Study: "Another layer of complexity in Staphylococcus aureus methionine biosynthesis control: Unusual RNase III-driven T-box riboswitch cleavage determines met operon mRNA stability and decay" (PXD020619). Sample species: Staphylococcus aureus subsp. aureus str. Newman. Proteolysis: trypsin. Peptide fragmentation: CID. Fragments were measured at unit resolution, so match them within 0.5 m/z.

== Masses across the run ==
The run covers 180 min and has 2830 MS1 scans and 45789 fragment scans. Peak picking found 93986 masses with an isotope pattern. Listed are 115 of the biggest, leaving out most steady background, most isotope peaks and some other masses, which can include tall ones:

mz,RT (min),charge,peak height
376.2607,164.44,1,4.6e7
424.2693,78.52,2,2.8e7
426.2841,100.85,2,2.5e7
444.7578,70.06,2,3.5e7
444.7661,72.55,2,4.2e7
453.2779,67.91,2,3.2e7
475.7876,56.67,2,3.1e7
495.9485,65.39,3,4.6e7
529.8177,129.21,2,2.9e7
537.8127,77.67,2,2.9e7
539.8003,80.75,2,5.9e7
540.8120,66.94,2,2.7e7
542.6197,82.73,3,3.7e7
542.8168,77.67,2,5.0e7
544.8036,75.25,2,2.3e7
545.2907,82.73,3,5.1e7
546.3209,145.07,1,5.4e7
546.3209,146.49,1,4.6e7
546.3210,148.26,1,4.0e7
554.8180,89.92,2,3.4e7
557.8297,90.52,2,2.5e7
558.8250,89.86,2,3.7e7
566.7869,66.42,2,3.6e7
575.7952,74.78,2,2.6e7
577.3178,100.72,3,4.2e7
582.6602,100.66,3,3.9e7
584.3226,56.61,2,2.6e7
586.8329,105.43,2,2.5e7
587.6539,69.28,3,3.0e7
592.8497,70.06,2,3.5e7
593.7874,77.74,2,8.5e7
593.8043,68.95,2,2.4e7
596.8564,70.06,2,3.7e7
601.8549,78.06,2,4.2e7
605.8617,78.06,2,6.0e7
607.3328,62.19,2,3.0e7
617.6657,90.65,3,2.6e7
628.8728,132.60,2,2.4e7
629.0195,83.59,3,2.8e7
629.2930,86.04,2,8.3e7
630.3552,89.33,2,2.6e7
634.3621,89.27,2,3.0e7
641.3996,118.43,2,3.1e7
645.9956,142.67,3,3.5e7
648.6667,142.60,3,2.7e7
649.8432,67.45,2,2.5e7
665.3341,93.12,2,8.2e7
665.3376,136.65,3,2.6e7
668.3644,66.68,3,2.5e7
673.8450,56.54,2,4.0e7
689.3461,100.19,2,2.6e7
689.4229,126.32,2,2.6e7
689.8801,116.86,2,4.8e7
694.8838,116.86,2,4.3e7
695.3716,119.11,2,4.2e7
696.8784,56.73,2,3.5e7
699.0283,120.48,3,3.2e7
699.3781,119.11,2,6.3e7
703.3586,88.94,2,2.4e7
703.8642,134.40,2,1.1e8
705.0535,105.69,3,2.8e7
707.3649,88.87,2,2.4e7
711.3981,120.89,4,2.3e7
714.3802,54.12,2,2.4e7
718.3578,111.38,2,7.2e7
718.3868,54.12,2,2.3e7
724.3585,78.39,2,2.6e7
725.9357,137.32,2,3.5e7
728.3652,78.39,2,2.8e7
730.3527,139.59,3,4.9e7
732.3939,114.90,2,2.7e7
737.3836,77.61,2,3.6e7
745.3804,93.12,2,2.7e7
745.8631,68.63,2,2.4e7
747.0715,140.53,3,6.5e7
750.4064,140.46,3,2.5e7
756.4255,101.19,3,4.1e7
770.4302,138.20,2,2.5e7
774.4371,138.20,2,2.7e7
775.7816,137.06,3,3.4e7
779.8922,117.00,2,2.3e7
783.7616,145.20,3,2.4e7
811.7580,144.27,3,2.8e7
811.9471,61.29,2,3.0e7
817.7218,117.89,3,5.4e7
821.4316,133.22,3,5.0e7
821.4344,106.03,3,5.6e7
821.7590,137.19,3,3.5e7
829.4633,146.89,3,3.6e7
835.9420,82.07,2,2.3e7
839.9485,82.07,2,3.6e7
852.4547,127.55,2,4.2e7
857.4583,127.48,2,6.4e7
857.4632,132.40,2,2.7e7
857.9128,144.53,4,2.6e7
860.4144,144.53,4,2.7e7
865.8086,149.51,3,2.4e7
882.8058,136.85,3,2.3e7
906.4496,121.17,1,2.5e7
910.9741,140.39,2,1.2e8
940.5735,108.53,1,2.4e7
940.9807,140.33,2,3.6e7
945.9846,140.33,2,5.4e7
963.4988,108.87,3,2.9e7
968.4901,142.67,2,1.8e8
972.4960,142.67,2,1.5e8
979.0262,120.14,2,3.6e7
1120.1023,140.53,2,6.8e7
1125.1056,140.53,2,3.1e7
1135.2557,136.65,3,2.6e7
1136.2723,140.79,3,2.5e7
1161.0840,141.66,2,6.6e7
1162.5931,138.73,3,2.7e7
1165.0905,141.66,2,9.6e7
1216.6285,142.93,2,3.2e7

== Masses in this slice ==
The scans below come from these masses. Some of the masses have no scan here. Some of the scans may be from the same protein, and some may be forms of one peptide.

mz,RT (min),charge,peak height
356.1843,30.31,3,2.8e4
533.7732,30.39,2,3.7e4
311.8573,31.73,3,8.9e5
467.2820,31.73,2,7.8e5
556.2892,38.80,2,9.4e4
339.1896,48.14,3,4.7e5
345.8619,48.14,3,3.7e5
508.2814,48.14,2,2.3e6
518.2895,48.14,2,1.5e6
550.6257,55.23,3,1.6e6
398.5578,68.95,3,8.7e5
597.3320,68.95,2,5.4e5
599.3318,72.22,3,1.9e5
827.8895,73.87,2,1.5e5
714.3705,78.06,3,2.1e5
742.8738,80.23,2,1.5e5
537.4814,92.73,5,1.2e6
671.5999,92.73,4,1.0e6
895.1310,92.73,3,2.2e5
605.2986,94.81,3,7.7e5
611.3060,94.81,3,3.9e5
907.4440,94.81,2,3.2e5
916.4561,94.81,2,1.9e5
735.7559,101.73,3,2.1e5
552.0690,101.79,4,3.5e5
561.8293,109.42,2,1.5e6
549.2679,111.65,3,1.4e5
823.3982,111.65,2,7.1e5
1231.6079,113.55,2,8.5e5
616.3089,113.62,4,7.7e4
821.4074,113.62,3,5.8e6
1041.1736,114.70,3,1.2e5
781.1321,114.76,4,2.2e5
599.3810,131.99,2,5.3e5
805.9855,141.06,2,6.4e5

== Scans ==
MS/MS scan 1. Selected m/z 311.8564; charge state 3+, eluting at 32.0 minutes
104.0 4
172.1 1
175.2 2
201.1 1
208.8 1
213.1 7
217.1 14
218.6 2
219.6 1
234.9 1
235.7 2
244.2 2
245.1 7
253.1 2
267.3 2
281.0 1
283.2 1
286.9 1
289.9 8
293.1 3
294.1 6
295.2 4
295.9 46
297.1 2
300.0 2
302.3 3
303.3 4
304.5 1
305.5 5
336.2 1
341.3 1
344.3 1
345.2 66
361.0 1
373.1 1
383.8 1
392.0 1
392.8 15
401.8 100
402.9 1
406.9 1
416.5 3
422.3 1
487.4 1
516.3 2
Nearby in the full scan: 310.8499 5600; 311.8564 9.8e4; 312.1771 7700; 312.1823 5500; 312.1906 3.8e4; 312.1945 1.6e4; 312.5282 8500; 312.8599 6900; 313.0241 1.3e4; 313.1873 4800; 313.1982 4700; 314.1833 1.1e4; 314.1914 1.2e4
Candidates, best first:
#1 MLTTAIKR: 0.99
Source protein: Small ribosomal subunit protein bS18 (rpsR, A6QE49)
Peak identities: 401.8 y7(2+) | 345.2 y6(2+) | 392.8 y7-H2O(2+) | 217.1 a2 | 245.1 b2 | 303.3 y2 | 416.5 y3 | 175.2 y1 | 244.2 y4(2+)

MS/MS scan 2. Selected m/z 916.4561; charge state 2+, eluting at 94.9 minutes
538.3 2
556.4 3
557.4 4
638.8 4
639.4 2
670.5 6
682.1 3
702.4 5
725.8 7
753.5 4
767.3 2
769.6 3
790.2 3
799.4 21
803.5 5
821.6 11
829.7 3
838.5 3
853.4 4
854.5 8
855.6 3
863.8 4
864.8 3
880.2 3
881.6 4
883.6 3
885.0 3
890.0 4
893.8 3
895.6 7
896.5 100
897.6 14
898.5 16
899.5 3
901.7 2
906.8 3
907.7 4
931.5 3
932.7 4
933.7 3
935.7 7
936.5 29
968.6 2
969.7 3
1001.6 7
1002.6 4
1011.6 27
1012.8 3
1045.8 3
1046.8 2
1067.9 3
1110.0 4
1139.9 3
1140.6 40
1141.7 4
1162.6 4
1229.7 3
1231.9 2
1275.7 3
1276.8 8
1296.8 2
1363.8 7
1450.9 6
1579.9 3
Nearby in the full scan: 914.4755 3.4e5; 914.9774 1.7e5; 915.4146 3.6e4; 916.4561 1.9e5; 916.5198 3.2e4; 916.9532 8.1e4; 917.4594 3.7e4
Candidates, best first:
#1 SFFSSK[Label:13C(6)15N(2)]EDPELC[Carbamidomethyl]VLR[Label:13C(6)15N(4)]: 0.99
Source protein: Pyridoxamine 5'-phosphate oxidase N-terminal domain-containing protein (NWMN_2282, A0A0H3KET0)
Peak identities: 896.5 y7 | 1140.6 y9 | 936.5 b8 | 1011.6 y8 | 799.4 y6 or y13(2+) | 897.6 y7+i | 821.6 b7 | 1276.8 y10 | 1363.8 y11 | 670.5 y5 | 1450.9 y12 | 803.5 b7-H2O | 557.4 y4 | 1162.6 b10 | 1141.7 y9+i | 1579.9 y13-H2O | 556.4 b5 | 1012.8 y8+i | 1275.7 b11 | 538.3 b5-H2O

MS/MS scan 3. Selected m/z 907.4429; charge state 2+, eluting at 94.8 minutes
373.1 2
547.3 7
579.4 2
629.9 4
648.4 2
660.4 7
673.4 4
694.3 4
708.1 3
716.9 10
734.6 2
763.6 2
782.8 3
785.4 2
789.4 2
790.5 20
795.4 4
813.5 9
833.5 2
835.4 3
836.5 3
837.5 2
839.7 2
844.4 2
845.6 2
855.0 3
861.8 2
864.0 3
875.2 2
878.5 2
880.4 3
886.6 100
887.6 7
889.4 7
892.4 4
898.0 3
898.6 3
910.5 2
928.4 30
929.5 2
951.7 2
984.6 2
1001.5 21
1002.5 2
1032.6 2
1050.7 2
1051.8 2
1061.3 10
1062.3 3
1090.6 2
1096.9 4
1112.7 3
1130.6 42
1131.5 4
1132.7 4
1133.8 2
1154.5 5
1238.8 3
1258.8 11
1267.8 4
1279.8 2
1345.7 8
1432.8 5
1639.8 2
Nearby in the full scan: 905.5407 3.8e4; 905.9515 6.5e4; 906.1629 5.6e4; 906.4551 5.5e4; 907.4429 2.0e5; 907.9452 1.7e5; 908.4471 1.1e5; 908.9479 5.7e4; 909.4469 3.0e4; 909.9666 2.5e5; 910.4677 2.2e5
Compared with scan 2, this peptide measures about 18.03 Da lighter. Moved by the same mass: scan 2's y10 to 1258.8, y11 to 1345.7, y12 to 1432.8.
Candidates, best first:
#1 SFFSSKEDPELC[Carbamidomethyl]VLR: 0.99
Source protein: Pyridoxamine 5'-phosphate oxidase N-terminal domain-containing protein (NWMN_2282, A0A0H3KET0)
Peak identities: 886.6 y7 | 1130.6 y9 | 928.4 b8 | 1001.5 y8 | 790.5 y13(2+) | 1258.8 y10 | 716.9 y12(2+) | 813.5 b7 | 1345.7 y11 | 547.3 y4 | 660.4 y5 | 887.6 y7+i | 1432.8 y12 | 1154.5 b10 | 795.4 b7-H2O | 1131.5 y9+i | 629.9 y10(2+) | 673.4 y11(2+) | 864.0 y14(2+) | 898.6 precursor-H2O(2+) | 1112.7 y9-H2O | 789.4 y6 | 929.5 b8+i | 1002.5 y8+i | 1639.8 b14 | 984.6 y8-NH3 | 910.5 b8-H2O

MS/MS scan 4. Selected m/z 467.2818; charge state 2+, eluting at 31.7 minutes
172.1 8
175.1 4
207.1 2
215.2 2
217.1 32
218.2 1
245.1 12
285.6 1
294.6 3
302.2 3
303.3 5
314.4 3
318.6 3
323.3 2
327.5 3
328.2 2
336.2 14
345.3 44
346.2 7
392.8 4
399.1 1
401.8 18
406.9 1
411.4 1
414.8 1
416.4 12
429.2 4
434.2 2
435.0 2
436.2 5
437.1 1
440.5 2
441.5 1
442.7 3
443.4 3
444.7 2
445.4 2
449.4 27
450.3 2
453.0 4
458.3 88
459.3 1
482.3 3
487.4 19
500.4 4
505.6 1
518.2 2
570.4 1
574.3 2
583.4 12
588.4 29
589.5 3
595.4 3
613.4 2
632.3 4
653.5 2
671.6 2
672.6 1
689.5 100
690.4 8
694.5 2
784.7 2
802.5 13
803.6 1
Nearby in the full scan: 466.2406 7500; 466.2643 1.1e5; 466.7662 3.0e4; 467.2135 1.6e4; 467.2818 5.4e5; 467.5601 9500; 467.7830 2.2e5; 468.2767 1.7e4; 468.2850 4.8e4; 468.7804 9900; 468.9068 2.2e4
Same neutral mass as scan 1, at another charge and at about the same time. Shared peaks include that scan's b2, y1, y2, y3, y6(2+) and y7(2+).
Candidates, best first:
#1 MLTTAIKR: 0.99
Source protein: Small ribosomal subunit protein bS18 (rpsR, A6QE49)
Peak identities: 689.5 y6 | 458.3 precursor-H2O(2+) | 345.3 y6(2+) | 217.1 a2 | 588.4 y5 | 487.4 y4 | 401.8 y7(2+) | 336.2 y6-H2O(2+) | 802.5 y7 | 245.1 b2 | 416.4 y3 | 690.4 y6+i | 346.2 b3 | 303.3 y2 | 429.2 b4-H2O | 500.4 b5-H2O | 175.1 y1 | 589.5 y5+i | 803.6 y7+i

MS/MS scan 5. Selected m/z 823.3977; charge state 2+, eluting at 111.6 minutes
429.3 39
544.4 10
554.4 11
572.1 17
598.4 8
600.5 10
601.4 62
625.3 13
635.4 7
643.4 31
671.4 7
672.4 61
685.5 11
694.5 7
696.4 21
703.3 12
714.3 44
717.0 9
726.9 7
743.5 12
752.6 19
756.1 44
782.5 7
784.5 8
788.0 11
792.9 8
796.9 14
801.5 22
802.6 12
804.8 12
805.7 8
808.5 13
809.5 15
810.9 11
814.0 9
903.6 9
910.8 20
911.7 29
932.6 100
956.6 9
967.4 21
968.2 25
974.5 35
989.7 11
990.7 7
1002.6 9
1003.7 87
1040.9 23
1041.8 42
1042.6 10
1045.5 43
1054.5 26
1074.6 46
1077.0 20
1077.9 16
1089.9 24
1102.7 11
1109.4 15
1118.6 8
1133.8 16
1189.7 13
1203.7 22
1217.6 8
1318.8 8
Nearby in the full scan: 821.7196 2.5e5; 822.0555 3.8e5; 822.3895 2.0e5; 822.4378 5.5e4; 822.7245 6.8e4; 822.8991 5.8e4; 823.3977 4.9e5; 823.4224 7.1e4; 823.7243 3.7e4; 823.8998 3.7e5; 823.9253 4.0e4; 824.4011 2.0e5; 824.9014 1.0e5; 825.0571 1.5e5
Candidates, best first:
#1 AAAGGDEAAIFAGDLMR[Label:13C(6)15N(4)]: 0.99
Source protein: Peptide chain release factor 1 (prfA, A6QIW2)
Peak identities: 932.6 y8 | 1003.7 y9 | 601.4 y5 | 672.4 y6 | 1074.6 y10 | 714.3 b9 | 1045.5 b12 | 429.3 y3 | 974.5 b11 | 643.4 b8 | 1203.7 y11 | 696.4 b9-H2O | 752.6 y15(2+) | 809.5 b10-H2O | 625.3 b8-H2O | 788.0 y16(2+) | 554.4 b7-H2O | 1102.7 b13 | 544.4 y4 | 956.6 b11-H2O | 717.0 y14(2+) | 1318.8 y12 | 1217.6 b14

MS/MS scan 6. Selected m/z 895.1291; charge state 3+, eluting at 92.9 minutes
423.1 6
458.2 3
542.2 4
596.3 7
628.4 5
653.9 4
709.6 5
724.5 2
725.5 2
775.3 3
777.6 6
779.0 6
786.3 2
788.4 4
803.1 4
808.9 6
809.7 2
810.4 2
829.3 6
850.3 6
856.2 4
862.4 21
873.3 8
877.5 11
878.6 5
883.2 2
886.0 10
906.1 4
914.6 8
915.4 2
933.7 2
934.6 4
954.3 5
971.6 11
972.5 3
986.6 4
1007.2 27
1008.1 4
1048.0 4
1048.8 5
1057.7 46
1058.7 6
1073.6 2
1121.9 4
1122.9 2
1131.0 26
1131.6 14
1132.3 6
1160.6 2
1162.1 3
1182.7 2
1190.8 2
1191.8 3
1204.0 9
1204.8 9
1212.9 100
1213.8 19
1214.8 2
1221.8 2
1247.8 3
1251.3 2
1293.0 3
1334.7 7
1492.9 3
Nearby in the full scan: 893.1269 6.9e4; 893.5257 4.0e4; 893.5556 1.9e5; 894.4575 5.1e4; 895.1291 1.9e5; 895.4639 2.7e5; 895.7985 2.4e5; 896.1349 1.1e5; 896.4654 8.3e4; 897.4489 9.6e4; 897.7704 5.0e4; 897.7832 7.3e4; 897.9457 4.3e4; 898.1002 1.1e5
Candidates, best first:
#1 VC[Carbamidomethyl]YFTANGITHIDYK[Label:13C(6)15N(2)]DTELLK[Label:13C(6)15N(2)]R[Label:13C(6)15N(4)]: 0.99
Source protein: Small ribosomal subunit protein bS18 (rpsR, A6QE49)
Peak identities: 1212.9 y20(2+) | 1057.7 y18(2+) | 1007.2 y17(2+) | 1131.0 y19(2+) | 862.4 y21(3+) | 971.6 y16(2+) | 877.5 y14-NH3(2+) or y14-H2O(2+) | 886.0 y14(2+) | 1204.0 y20-H2O(2+) or y20-NH3(2+) | 914.6 y15(2+) | 423.1 b3 | 779.0 y12(2+) | 777.6 y6 | 653.9 y10(2+) | 1191.8 y9 | 1492.9 b13

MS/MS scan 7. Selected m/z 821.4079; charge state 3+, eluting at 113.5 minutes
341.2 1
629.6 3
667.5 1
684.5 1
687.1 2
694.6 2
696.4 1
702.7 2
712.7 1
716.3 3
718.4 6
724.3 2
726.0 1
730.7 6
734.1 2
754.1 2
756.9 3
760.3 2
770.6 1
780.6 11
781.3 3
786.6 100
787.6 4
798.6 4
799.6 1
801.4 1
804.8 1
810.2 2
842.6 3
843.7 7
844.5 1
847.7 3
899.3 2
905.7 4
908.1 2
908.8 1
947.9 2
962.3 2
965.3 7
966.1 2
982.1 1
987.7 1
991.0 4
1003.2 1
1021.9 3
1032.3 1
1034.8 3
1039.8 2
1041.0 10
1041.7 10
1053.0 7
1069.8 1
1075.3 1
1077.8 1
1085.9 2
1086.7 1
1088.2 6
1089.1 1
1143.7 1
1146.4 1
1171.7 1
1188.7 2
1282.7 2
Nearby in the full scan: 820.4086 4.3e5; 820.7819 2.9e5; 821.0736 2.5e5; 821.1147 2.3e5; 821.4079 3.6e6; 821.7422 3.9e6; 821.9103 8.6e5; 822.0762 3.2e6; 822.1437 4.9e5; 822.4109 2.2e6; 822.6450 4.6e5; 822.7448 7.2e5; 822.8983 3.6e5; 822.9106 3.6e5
Candidates, best first:
#1 YEQLNELLSDPDVVNDSDKLR: 0.99
Source protein: Peptide chain release factor 1 (prfA, A6QIW2)
Peak identities: 786.6 y14(2+) | 965.3 y17(2+) | 843.7 y15(2+) | 730.7 y13(2+) | 1088.2 b19(2+) | 629.6 y11(2+) | 1021.9 y18(2+) | 1085.9 y19(2+) | 724.3 y19(3+)

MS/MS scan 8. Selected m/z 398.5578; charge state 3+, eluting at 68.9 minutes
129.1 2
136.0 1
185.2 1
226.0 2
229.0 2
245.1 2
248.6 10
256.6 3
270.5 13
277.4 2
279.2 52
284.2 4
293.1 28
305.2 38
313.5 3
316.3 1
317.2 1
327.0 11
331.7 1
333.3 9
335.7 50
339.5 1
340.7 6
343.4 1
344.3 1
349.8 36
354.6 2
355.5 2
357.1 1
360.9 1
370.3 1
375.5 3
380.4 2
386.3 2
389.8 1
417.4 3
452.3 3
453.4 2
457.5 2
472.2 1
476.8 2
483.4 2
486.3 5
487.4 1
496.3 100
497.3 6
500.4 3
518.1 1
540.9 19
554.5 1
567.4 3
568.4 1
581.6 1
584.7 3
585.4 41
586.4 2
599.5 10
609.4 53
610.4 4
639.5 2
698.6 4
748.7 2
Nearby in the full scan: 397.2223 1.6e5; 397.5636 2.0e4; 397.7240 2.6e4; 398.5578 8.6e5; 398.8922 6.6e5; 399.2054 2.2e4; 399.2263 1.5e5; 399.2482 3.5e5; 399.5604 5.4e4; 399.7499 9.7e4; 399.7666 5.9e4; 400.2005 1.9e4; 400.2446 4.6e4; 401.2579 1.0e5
Candidates, best first:
#1 IKDEVLYWK: 0.99
Source protein: Uncharacterized protein (NWMN_1820, A0A0H3KHI4)
Peak identities: 496.3 y3 | 609.4 y4 | 585.4 b5 | 305.2 y4(2+) | 349.8 b6(2+) | 293.1 b5(2+) | 540.9 y8(2+) | 248.6 y3(2+) | 333.3 y2 | 497.3 y3+i | 486.3 b4 | 610.4 y4+i | 698.6 b6 | 567.4 b5-H2O | 476.8 y7(2+) | 586.4 b5+i | 568.4 b5-H2O+i | 487.4 b4+i

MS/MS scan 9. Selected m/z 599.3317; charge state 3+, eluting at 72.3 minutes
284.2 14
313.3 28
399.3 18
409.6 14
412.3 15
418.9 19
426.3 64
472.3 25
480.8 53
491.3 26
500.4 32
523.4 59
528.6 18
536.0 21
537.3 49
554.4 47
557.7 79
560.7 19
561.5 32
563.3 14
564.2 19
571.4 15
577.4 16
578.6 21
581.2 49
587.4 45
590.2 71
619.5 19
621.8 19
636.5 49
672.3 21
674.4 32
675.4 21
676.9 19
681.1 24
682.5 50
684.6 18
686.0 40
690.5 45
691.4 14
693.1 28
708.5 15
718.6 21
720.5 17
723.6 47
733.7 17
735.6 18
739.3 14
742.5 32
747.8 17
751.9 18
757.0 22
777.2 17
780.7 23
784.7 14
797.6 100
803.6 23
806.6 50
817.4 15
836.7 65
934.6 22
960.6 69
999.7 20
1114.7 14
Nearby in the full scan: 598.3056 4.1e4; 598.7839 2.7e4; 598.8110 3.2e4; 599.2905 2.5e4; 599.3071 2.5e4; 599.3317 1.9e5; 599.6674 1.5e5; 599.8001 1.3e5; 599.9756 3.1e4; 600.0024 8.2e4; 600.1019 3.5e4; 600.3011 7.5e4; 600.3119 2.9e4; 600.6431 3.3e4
Candidates, best first:
#1 FK[Label:13C(6)15N(2)]QPTLLYDQQIQR[Label:13C(6)15N(4)]: 0.99
Source protein: Exodeoxyribonuclease 7 large subunit (xseA, A6QH68)
Peak identities: 797.6 y6 | 960.6 y7 | 836.7 b7 | 426.3 y3 | 480.8 y7(2+) | 682.5 y5 | 806.6 b13(2+) | 537.3 y8(2+) | 554.4 y4 | 723.6 b6 | 686.0 b11(2+) | 500.4 b8(2+) | 742.5 b12(2+) | 313.3 y2 | 693.1 y11(2+) | 491.3 b4-H2O or b8-H2O(2+) | 757.0 y12(2+) | 999.7 b8 | 418.9 b7(2+) | 676.9 b11-H2O(2+) | 621.8 b10(2+) | 399.3 y6(2+) | 733.7 b12-H2O(2+) | 412.3 b3 | 1114.7 b9 | 284.2 b2

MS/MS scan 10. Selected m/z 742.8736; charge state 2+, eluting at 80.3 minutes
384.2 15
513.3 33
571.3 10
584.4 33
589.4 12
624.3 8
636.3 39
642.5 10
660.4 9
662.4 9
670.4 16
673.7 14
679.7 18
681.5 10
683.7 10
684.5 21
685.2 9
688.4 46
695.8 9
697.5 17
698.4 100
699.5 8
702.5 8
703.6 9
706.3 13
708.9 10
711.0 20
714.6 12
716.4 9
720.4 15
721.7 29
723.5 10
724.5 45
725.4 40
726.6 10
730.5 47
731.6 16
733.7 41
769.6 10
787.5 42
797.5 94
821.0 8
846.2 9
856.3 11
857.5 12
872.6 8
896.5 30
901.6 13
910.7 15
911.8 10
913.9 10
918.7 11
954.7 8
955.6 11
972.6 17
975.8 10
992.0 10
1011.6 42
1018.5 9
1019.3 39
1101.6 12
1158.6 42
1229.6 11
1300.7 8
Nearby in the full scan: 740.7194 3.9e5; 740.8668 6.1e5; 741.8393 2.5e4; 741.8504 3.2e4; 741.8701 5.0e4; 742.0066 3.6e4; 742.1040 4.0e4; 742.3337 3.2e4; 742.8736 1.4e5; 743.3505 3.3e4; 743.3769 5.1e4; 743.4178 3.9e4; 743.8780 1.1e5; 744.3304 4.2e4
Candidates, best first:
#1 GGVIM[Oxidation]DVVNAEQAR[Label:13C(6)15N(4)]: 0.99
Source protein: Pyridoxal 5'-phosphate synthase subunit PdxS (pdxS, A6QEH1)
Peak identities: 698.4 y6 | 797.5 y7 | 688.4 b7 | 1158.6 y10 | 1011.6 y9 | 787.5 b8 | 733.7 precursor-H2O(2+) | 636.3 y11(2+) | 513.3 y4 | 584.4 y5 | 896.5 y8 | 972.6 b10 | 670.4 b7-H2O | 384.2 y3 | 901.6 b9 | 1101.6 b11 | 589.4 b6 | 714.6 y13(2+) | 955.6 b10-NH3 | 1229.6 b12 | 571.3 b6-H2O | 660.4 a7 | 699.5 y6+i | 1300.7 b13

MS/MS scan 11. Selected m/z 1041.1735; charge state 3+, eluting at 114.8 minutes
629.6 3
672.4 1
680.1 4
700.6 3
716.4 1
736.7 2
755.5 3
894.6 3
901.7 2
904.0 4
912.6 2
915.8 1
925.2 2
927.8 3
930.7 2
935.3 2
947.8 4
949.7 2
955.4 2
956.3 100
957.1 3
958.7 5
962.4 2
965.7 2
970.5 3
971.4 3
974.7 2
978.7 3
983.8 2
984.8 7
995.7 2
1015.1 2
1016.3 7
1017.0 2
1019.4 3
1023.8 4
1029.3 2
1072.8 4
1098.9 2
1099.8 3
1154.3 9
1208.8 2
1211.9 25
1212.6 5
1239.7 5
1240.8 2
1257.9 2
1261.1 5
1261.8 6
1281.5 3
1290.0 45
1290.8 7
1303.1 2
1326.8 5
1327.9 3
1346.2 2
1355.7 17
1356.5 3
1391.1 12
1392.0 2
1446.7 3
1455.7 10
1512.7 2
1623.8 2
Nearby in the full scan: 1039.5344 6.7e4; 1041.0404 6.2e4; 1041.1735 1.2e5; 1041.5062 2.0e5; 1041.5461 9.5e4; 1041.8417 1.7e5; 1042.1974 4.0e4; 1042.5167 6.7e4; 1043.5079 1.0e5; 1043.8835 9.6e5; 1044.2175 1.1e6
Candidates, best first:
#1 VLEAMGVDYIDESEVLTPADEEYHLRK: 0.99
Source protein: Pyridoxal 5'-phosphate synthase subunit PdxS (pdxS, A6QEH1)
Peak identities: 1290.0 y22(2+) | 1211.9 y20(2+) | 1391.1 y24(2+) | 1154.3 y19(2+) | 958.7 y16(2+) | 1261.1 y21(2+) | 1239.7 y10-H2O | 1072.8 y18(2+) | 1017.0 b19(2+) | 1240.8 y10-H2O+i

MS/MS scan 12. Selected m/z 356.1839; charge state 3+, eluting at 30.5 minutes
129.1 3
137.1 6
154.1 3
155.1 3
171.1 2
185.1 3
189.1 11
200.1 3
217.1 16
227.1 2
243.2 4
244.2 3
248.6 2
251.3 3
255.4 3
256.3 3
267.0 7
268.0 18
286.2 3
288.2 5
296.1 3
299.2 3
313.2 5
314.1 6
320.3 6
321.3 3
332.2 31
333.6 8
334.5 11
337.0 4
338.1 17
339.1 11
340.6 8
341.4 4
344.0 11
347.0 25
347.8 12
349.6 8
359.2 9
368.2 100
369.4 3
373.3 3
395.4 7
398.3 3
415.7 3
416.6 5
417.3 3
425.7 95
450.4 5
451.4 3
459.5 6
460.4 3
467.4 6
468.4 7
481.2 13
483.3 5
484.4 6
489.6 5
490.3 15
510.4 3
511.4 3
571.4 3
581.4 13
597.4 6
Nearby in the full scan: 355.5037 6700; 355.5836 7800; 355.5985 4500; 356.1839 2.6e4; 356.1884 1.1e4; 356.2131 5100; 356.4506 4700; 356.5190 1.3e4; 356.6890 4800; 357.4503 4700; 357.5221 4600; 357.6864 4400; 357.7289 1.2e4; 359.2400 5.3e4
Candidates, best first:
#1 SEDPEK[Label:13C(6)15N(2)]FAK[Label:13C(6)15N(2)]: 0.98
Source protein: Pyridoxal 5'-phosphate synthase subunit PdxS (pdxS, A6QEH1)
Peak identities: 368.2 y6(2+) | 425.7 y7(2+) | 332.2 b3 | 217.1 b2 | 490.3 y8(2+) | 189.1 a2 | 359.2 y6-H2O(2+) | 373.3 y3

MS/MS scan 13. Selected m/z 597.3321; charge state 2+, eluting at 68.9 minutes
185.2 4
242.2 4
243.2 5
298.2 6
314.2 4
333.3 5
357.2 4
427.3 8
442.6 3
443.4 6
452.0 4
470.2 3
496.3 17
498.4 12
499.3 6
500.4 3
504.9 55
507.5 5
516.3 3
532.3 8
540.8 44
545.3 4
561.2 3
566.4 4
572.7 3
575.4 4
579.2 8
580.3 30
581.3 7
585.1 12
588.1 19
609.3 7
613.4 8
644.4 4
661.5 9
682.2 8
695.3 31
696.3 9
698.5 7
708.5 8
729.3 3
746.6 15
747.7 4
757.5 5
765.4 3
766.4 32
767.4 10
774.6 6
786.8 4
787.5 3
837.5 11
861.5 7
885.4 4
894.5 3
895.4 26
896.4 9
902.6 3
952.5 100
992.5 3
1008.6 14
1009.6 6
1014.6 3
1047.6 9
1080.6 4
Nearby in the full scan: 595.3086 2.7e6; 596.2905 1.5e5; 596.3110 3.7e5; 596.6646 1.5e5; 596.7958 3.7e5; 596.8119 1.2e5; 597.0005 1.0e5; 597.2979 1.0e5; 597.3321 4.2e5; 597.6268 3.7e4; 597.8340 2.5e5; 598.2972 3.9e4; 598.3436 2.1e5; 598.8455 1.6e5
The same neutral mass as scan 8, at another charge and at about the same time. The peaks in common include scan 8's b6, y2, y3, y4 and y8(2+).
Candidates, best first:
#1 IKDEVLYWK: 0.99
Source protein: Uncharacterized protein (NWMN_1820, A0A0H3KHI4)
Peak identities: 952.5 y7 | 540.8 y8(2+) | 496.3 y3 | 837.5 y6 | 1047.6 b8 | 708.5 y5 | 698.5 b6 | 861.5 b7 | 609.3 y4 | 333.3 y2 | 242.2 b2 | 357.2 b3 | 1080.6 y8

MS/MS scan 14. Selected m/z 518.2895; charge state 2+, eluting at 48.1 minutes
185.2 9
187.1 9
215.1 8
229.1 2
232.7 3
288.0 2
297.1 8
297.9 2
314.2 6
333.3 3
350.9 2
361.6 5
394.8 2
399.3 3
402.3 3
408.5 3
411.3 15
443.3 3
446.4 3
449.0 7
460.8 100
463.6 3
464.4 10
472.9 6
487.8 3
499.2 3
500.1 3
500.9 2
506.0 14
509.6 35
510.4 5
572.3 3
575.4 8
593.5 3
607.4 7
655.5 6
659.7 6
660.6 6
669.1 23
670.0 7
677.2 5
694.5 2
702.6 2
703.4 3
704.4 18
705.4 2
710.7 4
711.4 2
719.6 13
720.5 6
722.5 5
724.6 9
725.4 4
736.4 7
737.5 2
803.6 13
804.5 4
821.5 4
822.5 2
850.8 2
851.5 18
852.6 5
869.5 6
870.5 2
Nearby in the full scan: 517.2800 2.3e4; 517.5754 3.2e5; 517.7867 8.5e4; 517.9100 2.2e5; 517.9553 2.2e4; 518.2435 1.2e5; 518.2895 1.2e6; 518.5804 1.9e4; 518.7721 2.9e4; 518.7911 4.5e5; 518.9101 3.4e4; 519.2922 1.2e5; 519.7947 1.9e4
Candidates, best first:
#1 DVVEEIR[Label:13C(6)15N(4)]R[Label:13C(6)15N(4)]: 0.99
Source protein: Uncharacterized protein (NWMN_1820, A0A0H3KHI4)
Peak identities: 460.8 y7(2+) | 509.6 precursor-H2O(2+) | 704.4 y5-H2O | 851.5 b7 | 411.3 y6(2+) | 803.6 y6-H2O | 464.4 y3 | 187.1 a2 | 185.2 y1 | 215.1 b2 | 575.4 y4-H2O | 314.2 b3 | 722.5 y5 | 852.6 b7+i | 821.5 y6 | 593.5 y4 | 446.4 y3-H2O | 572.3 b5 | 333.3 y2-H2O | 443.3 b4 | 822.5 y6+i

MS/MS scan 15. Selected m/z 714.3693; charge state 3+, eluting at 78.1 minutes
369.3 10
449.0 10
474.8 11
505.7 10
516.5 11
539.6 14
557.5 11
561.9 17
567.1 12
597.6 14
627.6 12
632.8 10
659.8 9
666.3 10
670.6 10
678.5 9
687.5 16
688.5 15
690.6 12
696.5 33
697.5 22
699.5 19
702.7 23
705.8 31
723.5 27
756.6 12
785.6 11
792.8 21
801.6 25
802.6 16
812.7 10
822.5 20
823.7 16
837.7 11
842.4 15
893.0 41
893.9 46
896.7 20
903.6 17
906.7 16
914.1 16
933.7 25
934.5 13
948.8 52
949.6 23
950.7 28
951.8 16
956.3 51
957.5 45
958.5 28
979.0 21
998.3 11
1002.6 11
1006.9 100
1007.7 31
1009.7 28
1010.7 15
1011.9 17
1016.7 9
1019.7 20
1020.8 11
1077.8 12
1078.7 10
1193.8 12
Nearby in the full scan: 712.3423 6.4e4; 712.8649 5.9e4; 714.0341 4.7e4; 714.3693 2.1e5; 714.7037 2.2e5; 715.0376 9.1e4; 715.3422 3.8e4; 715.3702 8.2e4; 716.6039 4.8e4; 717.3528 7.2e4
Candidates, best first:
#1 [Carbamidomethyl]-GIEPNKAEIIAFNGNFHGR: 0.65
Source protein: Ornithine aminotransferase 2 (rocD2, P60297), if the peptide is right
Peak identities: 948.8 y8 or y17-H2O(2+) | 893.0 y16(2+) | 696.5 b6 | 1009.7 b9 | 723.5 y13(2+) | 801.6 y7 | 1019.7 y9 | 896.7 b8 | 802.6 y7+i | 687.5 y6 | 1010.7 b9+i | 597.6 b11(2+) | 756.6 b14(2+) | 1193.8 b11 | 567.1 y10(2+) | 1020.8 y9+i | 516.5 y4 | 449.0 b8(2+) | 369.3 y3 | 505.7 b9(2+) | 678.5 b6-H2O

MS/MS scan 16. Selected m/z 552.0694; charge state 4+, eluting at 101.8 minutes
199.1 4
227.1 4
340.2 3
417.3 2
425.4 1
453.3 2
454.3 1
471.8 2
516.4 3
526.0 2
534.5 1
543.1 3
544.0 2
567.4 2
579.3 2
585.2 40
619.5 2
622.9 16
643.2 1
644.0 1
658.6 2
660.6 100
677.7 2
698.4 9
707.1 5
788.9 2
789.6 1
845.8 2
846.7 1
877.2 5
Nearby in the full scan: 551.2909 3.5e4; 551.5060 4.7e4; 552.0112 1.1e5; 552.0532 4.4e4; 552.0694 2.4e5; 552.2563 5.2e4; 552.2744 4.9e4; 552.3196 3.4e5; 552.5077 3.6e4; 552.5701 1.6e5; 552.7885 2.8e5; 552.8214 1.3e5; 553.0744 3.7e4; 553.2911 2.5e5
Candidates, best first:
#1 ILLIPKDPNDDKDVIVEIR: 0.99
Source protein: Peptide chain release factor 1 (prfA, A6QIW2)
Peak identities: 660.6 y17(3+) | 585.2 y15(3+) | 622.9 y16(3+) | 877.2 y15(2+) | 707.1 y12(2+) | 227.1 b2 | 199.1 a2 | 340.2 b3 | 516.4 y4 | 788.9 b14(2+) | 453.3 b4

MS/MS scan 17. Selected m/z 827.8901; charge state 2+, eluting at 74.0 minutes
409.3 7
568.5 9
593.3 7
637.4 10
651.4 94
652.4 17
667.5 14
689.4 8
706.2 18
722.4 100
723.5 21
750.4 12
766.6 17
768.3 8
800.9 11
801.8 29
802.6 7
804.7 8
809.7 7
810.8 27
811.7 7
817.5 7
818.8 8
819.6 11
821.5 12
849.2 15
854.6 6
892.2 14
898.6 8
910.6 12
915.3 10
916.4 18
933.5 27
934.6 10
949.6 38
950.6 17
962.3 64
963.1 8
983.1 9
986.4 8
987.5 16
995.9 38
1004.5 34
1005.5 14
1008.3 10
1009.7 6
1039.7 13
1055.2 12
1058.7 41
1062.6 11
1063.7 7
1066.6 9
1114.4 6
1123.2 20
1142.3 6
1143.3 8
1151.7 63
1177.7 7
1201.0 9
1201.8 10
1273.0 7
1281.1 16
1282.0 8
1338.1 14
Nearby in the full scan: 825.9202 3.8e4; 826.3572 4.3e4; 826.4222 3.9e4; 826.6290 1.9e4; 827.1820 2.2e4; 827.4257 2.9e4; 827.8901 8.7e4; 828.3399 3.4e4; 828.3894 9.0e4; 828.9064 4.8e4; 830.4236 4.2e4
Candidates, best first:
#1 FSNEDIQVAPSYER: 0.90
Source protein: Inosine-uridine preferring nucleoside hydrolase family protein (NWMN_2183, A0A0H3KA07)
Peak identities: 722.4 y6 | 651.4 y5 | 949.6 y8 | 1004.5 b9 | 933.5 b8 | 723.5 y6+i | 706.2 b6 | 916.4 b8-NH3 | 950.6 y8+i | 652.4 y5+i | 987.5 b9-NH3 | 1005.5 b9+i | 821.5 y7 | 1062.6 y9 | 934.6 b8+i | 689.4 b6-NH3 | 1063.7 y9+i | 593.3 b5 | 1177.7 y10

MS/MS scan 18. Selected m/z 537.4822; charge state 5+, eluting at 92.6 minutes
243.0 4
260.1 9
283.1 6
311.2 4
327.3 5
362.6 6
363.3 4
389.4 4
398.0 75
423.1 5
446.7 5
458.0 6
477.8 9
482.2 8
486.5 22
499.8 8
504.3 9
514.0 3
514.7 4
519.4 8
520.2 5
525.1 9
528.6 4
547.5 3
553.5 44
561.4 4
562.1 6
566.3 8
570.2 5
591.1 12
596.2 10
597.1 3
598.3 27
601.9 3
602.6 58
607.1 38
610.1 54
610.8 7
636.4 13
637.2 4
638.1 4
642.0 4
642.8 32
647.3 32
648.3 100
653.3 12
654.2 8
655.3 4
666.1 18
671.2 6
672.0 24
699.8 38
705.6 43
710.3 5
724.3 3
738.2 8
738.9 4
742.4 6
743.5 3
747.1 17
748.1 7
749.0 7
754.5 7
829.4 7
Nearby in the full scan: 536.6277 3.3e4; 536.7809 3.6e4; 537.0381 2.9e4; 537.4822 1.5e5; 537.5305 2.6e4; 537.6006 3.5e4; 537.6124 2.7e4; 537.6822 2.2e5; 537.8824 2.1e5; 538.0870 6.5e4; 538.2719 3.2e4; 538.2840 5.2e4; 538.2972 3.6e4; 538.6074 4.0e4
Candidates, best first:
#1 VC[Carbamidomethyl]YFTANGITHIDYK[Label:13C(6)15N(2)]DTELLK[Label:13C(6)15N(2)]R[Label:13C(6)15N(4)]: 0.99
Source protein: Small ribosomal subunit protein bS18 (rpsR, A6QE49)
Peak identities: 648.3 y16(3+) | 610.1 y15(3+) | 553.5 y13(3+) | 705.6 y18(3+) | 598.3 b15(3+) | 672.0 y17(3+) | 747.1 b13(2+) | 636.4 b16(3+) | 653.3 b5-H2O | 591.1 y14(3+) | 260.1 b2 | 738.2 b13-H2O(2+) or b13-NH3(2+) | 829.4 y13(2+) | 742.4 b6 | 671.2 b5 | 423.1 b3 | 570.2 b4 | 547.5 y4 | 724.3 b6-H2O | 743.5 b6+i

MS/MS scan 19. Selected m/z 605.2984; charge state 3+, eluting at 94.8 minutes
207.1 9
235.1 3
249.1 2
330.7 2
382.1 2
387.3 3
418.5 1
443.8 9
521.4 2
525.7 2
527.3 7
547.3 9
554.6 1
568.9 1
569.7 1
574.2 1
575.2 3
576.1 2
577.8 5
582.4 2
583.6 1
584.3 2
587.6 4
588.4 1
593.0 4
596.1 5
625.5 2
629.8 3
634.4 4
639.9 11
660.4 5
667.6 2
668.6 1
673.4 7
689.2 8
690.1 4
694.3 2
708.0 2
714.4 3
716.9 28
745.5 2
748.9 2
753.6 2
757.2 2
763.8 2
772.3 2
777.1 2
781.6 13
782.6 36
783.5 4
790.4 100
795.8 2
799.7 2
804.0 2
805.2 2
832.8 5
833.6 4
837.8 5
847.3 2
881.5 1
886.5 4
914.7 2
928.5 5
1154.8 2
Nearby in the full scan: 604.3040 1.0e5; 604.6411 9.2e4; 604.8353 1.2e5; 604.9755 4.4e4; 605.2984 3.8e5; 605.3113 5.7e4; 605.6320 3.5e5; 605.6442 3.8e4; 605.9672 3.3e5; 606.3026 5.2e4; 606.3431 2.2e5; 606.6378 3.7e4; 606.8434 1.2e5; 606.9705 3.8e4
Same neutral mass as scan 3, at another charge and at about the same time. Recurring here: scan 3's b8, y4, y5, y7, y10(2+), y11(2+), y12(2+) and y13(2+).
Candidates, best first:
#1 SFFSSKEDPELC[Carbamidomethyl]VLR: 0.99
Source protein: Pyridoxamine 5'-phosphate oxidase N-terminal domain-containing protein (NWMN_2282, A0A0H3KET0)
Peak identities: 790.4 y13(2+) | 716.9 y12(2+) | 781.6 y13-H2O(2+) | 547.3 y4 | 207.1 a2 | 443.8 y7(2+) | 673.4 y11(2+) | 660.4 y5 | 577.8 b10(2+) | 928.5 b8 | 634.4 b11(2+) | 886.5 y7 | 235.1 b2 | 387.3 y3 | 714.4 b12(2+) | 629.8 y10(2+)

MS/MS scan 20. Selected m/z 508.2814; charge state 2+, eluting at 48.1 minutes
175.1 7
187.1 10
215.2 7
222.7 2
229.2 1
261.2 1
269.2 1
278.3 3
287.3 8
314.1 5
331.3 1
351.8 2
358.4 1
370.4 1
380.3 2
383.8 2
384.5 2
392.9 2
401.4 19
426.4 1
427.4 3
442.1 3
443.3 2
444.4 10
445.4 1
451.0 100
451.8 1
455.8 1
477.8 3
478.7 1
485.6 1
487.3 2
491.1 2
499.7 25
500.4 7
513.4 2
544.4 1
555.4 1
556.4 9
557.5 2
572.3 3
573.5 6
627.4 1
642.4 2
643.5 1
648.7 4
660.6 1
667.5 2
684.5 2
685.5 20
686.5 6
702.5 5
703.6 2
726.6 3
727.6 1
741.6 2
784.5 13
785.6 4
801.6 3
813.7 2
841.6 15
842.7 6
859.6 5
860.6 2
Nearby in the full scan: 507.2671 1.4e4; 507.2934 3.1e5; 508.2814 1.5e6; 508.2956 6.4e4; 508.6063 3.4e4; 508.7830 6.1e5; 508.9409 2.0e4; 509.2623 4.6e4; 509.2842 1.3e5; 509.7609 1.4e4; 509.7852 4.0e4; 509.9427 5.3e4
Compared with scan 14, this peptide measures about 20.02 Da lighter. The peaks in common include that scan's b2, b4 and b5. Shifted by that mass, divided by the ion's charge: that scan's y3 to 444.4, y4 to 573.5, y5 to 702.5, y6 to 801.6, y6(2+) to 401.4.
Candidates, best first:
#1 DVVEEIRR: 0.99
Source protein: Uncharacterized protein (NWMN_1820, A0A0H3KHI4)
Peak identities: 451.0 y7(2+) | 499.7 precursor-H2O(2+) | 685.5 b6 or y5-NH3 | 401.4 y6(2+) | 841.6 b7 | 784.5 y6-NH3 | 187.1 a2 | 444.4 y3 | 556.4 y4-NH3 | 287.3 y4(2+) | 175.1 y1 | 215.2 b2 | 573.5 y4 | 842.7 b7+i | 702.5 y5 | 785.6 y6-NH3+i | 427.4 y3-NH3 | 572.3 b5 | 801.6 y6 | 443.3 b4 | 351.8 y5(2+) | 557.5 y4-NH3+i | 703.6 y5+i | 445.4 y3+i

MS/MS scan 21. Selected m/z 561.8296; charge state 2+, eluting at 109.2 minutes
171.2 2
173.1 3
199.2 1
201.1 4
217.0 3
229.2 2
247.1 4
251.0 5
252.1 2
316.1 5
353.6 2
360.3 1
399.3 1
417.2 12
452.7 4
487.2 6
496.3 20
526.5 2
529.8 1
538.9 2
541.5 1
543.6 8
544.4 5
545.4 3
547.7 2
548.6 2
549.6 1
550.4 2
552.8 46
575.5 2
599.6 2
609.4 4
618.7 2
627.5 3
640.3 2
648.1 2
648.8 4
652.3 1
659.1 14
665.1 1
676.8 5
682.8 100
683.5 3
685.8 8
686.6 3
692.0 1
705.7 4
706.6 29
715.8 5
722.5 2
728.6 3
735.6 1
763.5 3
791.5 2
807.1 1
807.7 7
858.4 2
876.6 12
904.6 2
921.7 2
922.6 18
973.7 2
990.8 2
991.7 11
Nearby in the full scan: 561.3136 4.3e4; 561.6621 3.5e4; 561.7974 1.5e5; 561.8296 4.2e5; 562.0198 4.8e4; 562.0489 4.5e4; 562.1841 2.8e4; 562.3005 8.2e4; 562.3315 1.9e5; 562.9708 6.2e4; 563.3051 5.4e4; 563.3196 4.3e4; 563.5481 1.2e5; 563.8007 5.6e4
Candidates, best first:
#1 SLDTPIK[Label:13C(6)15N(2)]IDL: 0.99
Source protein: Pyridoxamine 5'-phosphate oxidase N-terminal domain-containing protein (NWMN_2282, A0A0H3KET0)
Peak identities: 552.8 precursor-H2O(2+) | 706.6 y6 | 496.3 y4 or b5-H2O | 922.6 y8 | 876.6 b8 | 417.2 b4 | 991.7 b9 | 807.7 y7 | 316.1 b3 | 201.1 b2 | 247.1 y2 | 763.5 b7 | 173.1 a2 | 627.5 b6

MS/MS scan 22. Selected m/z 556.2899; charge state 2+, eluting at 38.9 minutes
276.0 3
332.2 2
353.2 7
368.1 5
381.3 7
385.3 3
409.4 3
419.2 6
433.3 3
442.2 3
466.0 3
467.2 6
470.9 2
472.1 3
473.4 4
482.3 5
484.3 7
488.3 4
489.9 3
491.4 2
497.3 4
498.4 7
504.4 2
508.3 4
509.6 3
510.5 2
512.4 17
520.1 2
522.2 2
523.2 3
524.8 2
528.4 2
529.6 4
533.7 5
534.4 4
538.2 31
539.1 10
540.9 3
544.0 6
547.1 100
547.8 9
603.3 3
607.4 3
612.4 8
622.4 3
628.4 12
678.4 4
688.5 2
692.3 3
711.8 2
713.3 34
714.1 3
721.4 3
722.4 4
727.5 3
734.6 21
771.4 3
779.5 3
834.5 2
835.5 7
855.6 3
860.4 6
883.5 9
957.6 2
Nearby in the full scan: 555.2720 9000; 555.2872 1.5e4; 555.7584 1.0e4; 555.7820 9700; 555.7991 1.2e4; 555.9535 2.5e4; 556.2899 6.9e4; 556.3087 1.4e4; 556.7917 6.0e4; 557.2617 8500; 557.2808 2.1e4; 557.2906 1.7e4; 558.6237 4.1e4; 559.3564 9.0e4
Candidates, best first:
#1 EVGLTQEEAK[Label:13C(6)15N(2)]: 0.99
Source protein: UPF0291 protein SAV1341 (SAV1341, P60074)
Peak identities: 547.1 precursor-H2O(2+) | 713.3 y6 | 628.4 b6 | 883.5 y8 | 612.4 y5 | 484.3 y4 | 381.3 b4-H2O | 467.2 y4-NH3 | 482.3 b5-H2O | 957.6 b9

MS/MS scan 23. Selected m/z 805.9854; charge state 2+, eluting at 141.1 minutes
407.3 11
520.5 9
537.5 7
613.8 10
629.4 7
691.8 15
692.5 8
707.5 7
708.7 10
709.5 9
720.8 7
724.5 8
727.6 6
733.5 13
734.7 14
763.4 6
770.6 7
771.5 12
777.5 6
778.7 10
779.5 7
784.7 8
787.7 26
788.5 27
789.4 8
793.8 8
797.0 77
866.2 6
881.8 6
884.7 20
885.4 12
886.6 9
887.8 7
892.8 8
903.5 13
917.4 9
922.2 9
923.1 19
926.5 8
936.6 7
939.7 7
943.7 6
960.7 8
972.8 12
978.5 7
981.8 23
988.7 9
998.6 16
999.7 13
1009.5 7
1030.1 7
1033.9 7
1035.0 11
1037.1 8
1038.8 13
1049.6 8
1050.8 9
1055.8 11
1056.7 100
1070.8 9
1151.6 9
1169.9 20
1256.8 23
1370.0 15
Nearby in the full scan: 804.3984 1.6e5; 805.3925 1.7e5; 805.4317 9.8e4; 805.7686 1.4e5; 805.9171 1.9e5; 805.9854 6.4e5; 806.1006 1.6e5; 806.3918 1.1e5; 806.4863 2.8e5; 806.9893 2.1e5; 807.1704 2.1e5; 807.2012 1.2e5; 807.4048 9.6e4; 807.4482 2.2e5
Candidates, best first:
#1 QLLSIGDLNLYLLK[Label:13C(6)15N(2)]: 0.99
Source protein: Phage protein (CNH36_05710, A0A2W2Z312)
Peak identities: 1056.7 y9 | 797.0 precursor-H2O(2+) | 1256.8 y11 | 884.7 y7 | 1169.9 y10 | 1370.0 y12 | 999.7 y8 | 1038.8 y9-H2O | 771.5 y6 | 1050.8 b10-NH3 | 936.6 b9-H2O | 537.5 b5-H2O | 727.6 b7

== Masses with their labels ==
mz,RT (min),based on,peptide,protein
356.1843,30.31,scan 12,SEDPEK[Label:13C(6)15N(2)]FAK[Label:13C(6)15N(2)],pdxS
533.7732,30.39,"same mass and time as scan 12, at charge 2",SEDPEK[Label:13C(6)15N(2)]FAK[Label:13C(6)15N(2)],pdxS
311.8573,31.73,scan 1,MLTTAIKR,rpsR
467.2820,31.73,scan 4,MLTTAIKR,rpsR
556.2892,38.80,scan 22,EVGLTQEEAK[Label:13C(6)15N(2)],SAV1341
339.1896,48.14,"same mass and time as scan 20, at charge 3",DVVEEIRR,Uncharacterized protein (A0A0H3KHI4)
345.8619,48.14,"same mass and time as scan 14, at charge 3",DVVEEIR[Label:13C(6)15N(4)]R[Label:13C(6)15N(4)],Uncharacterized protein (A0A0H3KHI4)
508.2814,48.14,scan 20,DVVEEIRR,Uncharacterized protein (A0A0H3KHI4)
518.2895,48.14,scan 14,DVVEEIR[Label:13C(6)15N(4)]R[Label:13C(6)15N(4)],Uncharacterized protein (A0A0H3KHI4)
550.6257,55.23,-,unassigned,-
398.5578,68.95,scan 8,IKDEVLYWK,Uncharacterized protein (A0A0H3KHI4)
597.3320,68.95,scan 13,IKDEVLYWK,Uncharacterized protein (A0A0H3KHI4)
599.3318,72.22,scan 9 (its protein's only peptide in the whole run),FK[Label:13C(6)15N(2)]QPTLLYDQQIQR[Label:13C(6)15N(4)],xseA (rests on one peptide)
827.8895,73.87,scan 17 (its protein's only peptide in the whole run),FSNEDIQVAPSYER,Inosine-uridine preferring nucleoside hydrolase family protein (A0A0H3KA07) (rests on one peptide)
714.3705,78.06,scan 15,[Carbamidomethyl]-GIEPNKAEIIAFNGNFHGR (uncertain),"rocD2, if the peptide is right"
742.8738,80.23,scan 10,GGVIM[Oxidation]DVVNAEQAR[Label:13C(6)15N(4)],pdxS
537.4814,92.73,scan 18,VC[Carbamidomethyl]YFTANGITHIDYK[Label:13C(6)15N(2)]DTELLK[Label:13C(6)15N(2)]R[Label:13C(6)15N(4)],rpsR
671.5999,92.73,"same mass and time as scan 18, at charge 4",VC[Carbamidomethyl]YFTANGITHIDYK[Label:13C(6)15N(2)]DTELLK[Label:13C(6)15N(2)]R[Label:13C(6)15N(4)],rpsR
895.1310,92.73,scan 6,VC[Carbamidomethyl]YFTANGITHIDYK[Label:13C(6)15N(2)]DTELLK[Label:13C(6)15N(2)]R[Label:13C(6)15N(4)],rpsR
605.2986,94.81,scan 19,SFFSSKEDPELC[Carbamidomethyl]VLR,Pyridoxamine 5'-phosphate oxidase N-terminal domain-containing protein (A0A0H3KET0)
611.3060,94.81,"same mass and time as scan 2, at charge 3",SFFSSK[Label:13C(6)15N(2)]EDPELC[Carbamidomethyl]VLR[Label:13C(6)15N(4)],Pyridoxamine 5'-phosphate oxidase N-terminal domain-containing protein (A0A0H3KET0)
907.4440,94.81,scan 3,SFFSSKEDPELC[Carbamidomethyl]VLR,Pyridoxamine 5'-phosphate oxidase N-terminal domain-containing protein (A0A0H3KET0)
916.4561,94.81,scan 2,SFFSSK[Label:13C(6)15N(2)]EDPELC[Carbamidomethyl]VLR[Label:13C(6)15N(4)],Pyridoxamine 5'-phosphate oxidase N-terminal domain-containing protein (A0A0H3KET0)
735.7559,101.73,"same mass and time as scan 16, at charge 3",ILLIPKDPNDDKDVIVEIR,prfA
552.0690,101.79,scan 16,ILLIPKDPNDDKDVIVEIR,prfA
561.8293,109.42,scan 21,SLDTPIK[Label:13C(6)15N(2)]IDL,Pyridoxamine 5'-phosphate oxidase N-terminal domain-containing protein (A0A0H3KET0)
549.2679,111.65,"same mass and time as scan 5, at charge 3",AAAGGDEAAIFAGDLMR[Label:13C(6)15N(4)],prfA
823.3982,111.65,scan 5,AAAGGDEAAIFAGDLMR[Label:13C(6)15N(4)],prfA
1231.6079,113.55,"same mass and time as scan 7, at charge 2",YEQLNELLSDPDVVNDSDKLR,prfA
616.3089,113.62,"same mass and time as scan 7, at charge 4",YEQLNELLSDPDVVNDSDKLR,prfA
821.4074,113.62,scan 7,YEQLNELLSDPDVVNDSDKLR,prfA
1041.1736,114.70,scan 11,VLEAMGVDYIDESEVLTPADEEYHLRK,pdxS
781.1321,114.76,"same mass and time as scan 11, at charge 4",VLEAMGVDYIDESEVLTPADEEYHLRK,pdxS
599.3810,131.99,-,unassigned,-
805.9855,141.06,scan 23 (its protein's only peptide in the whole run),QLLSIGDLNLYLLK[Label:13C(6)15N(2)],Phage protein (A0A2W2Z312) (rests on one peptide)

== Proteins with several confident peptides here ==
- Scans 1, 4, 6 and 18: 2 peptides of Small ribosomal subunit protein bS18 (rpsR, A6QE49). These scans cover residues 15-36 and 59-66 of its 80 residues.
- Scans 2, 3, 19 and 21: 2 peptides of Pyridoxamine 5'-phosphate oxidase N-terminal domain-containing protein (NWMN_2282, A0A0H3KET0). These scans cover residues 104-118 and 131-140 of its 140 residues.
- Scans 5, 7 and 16: 3 peptides of Peptide chain release factor 1 (prfA, A6QIW2). These scans cover residues 12-32 and 97-132 of its 358 residues.
- Scans 8, 13, 14 and 20: 2 peptides of Uncharacterized protein (NWMN_1820, A0A0H3KHI4). These scans cover residues 52-68 of its 91 residues.
- Scans 10, 11 and 12: 3 peptides of Pyridoxal 5'-phosphate synthase subunit PdxS (pdxS, A6QEH1). These scans cover residues 20-33, 93-119 and 242-250 of its 295 residues.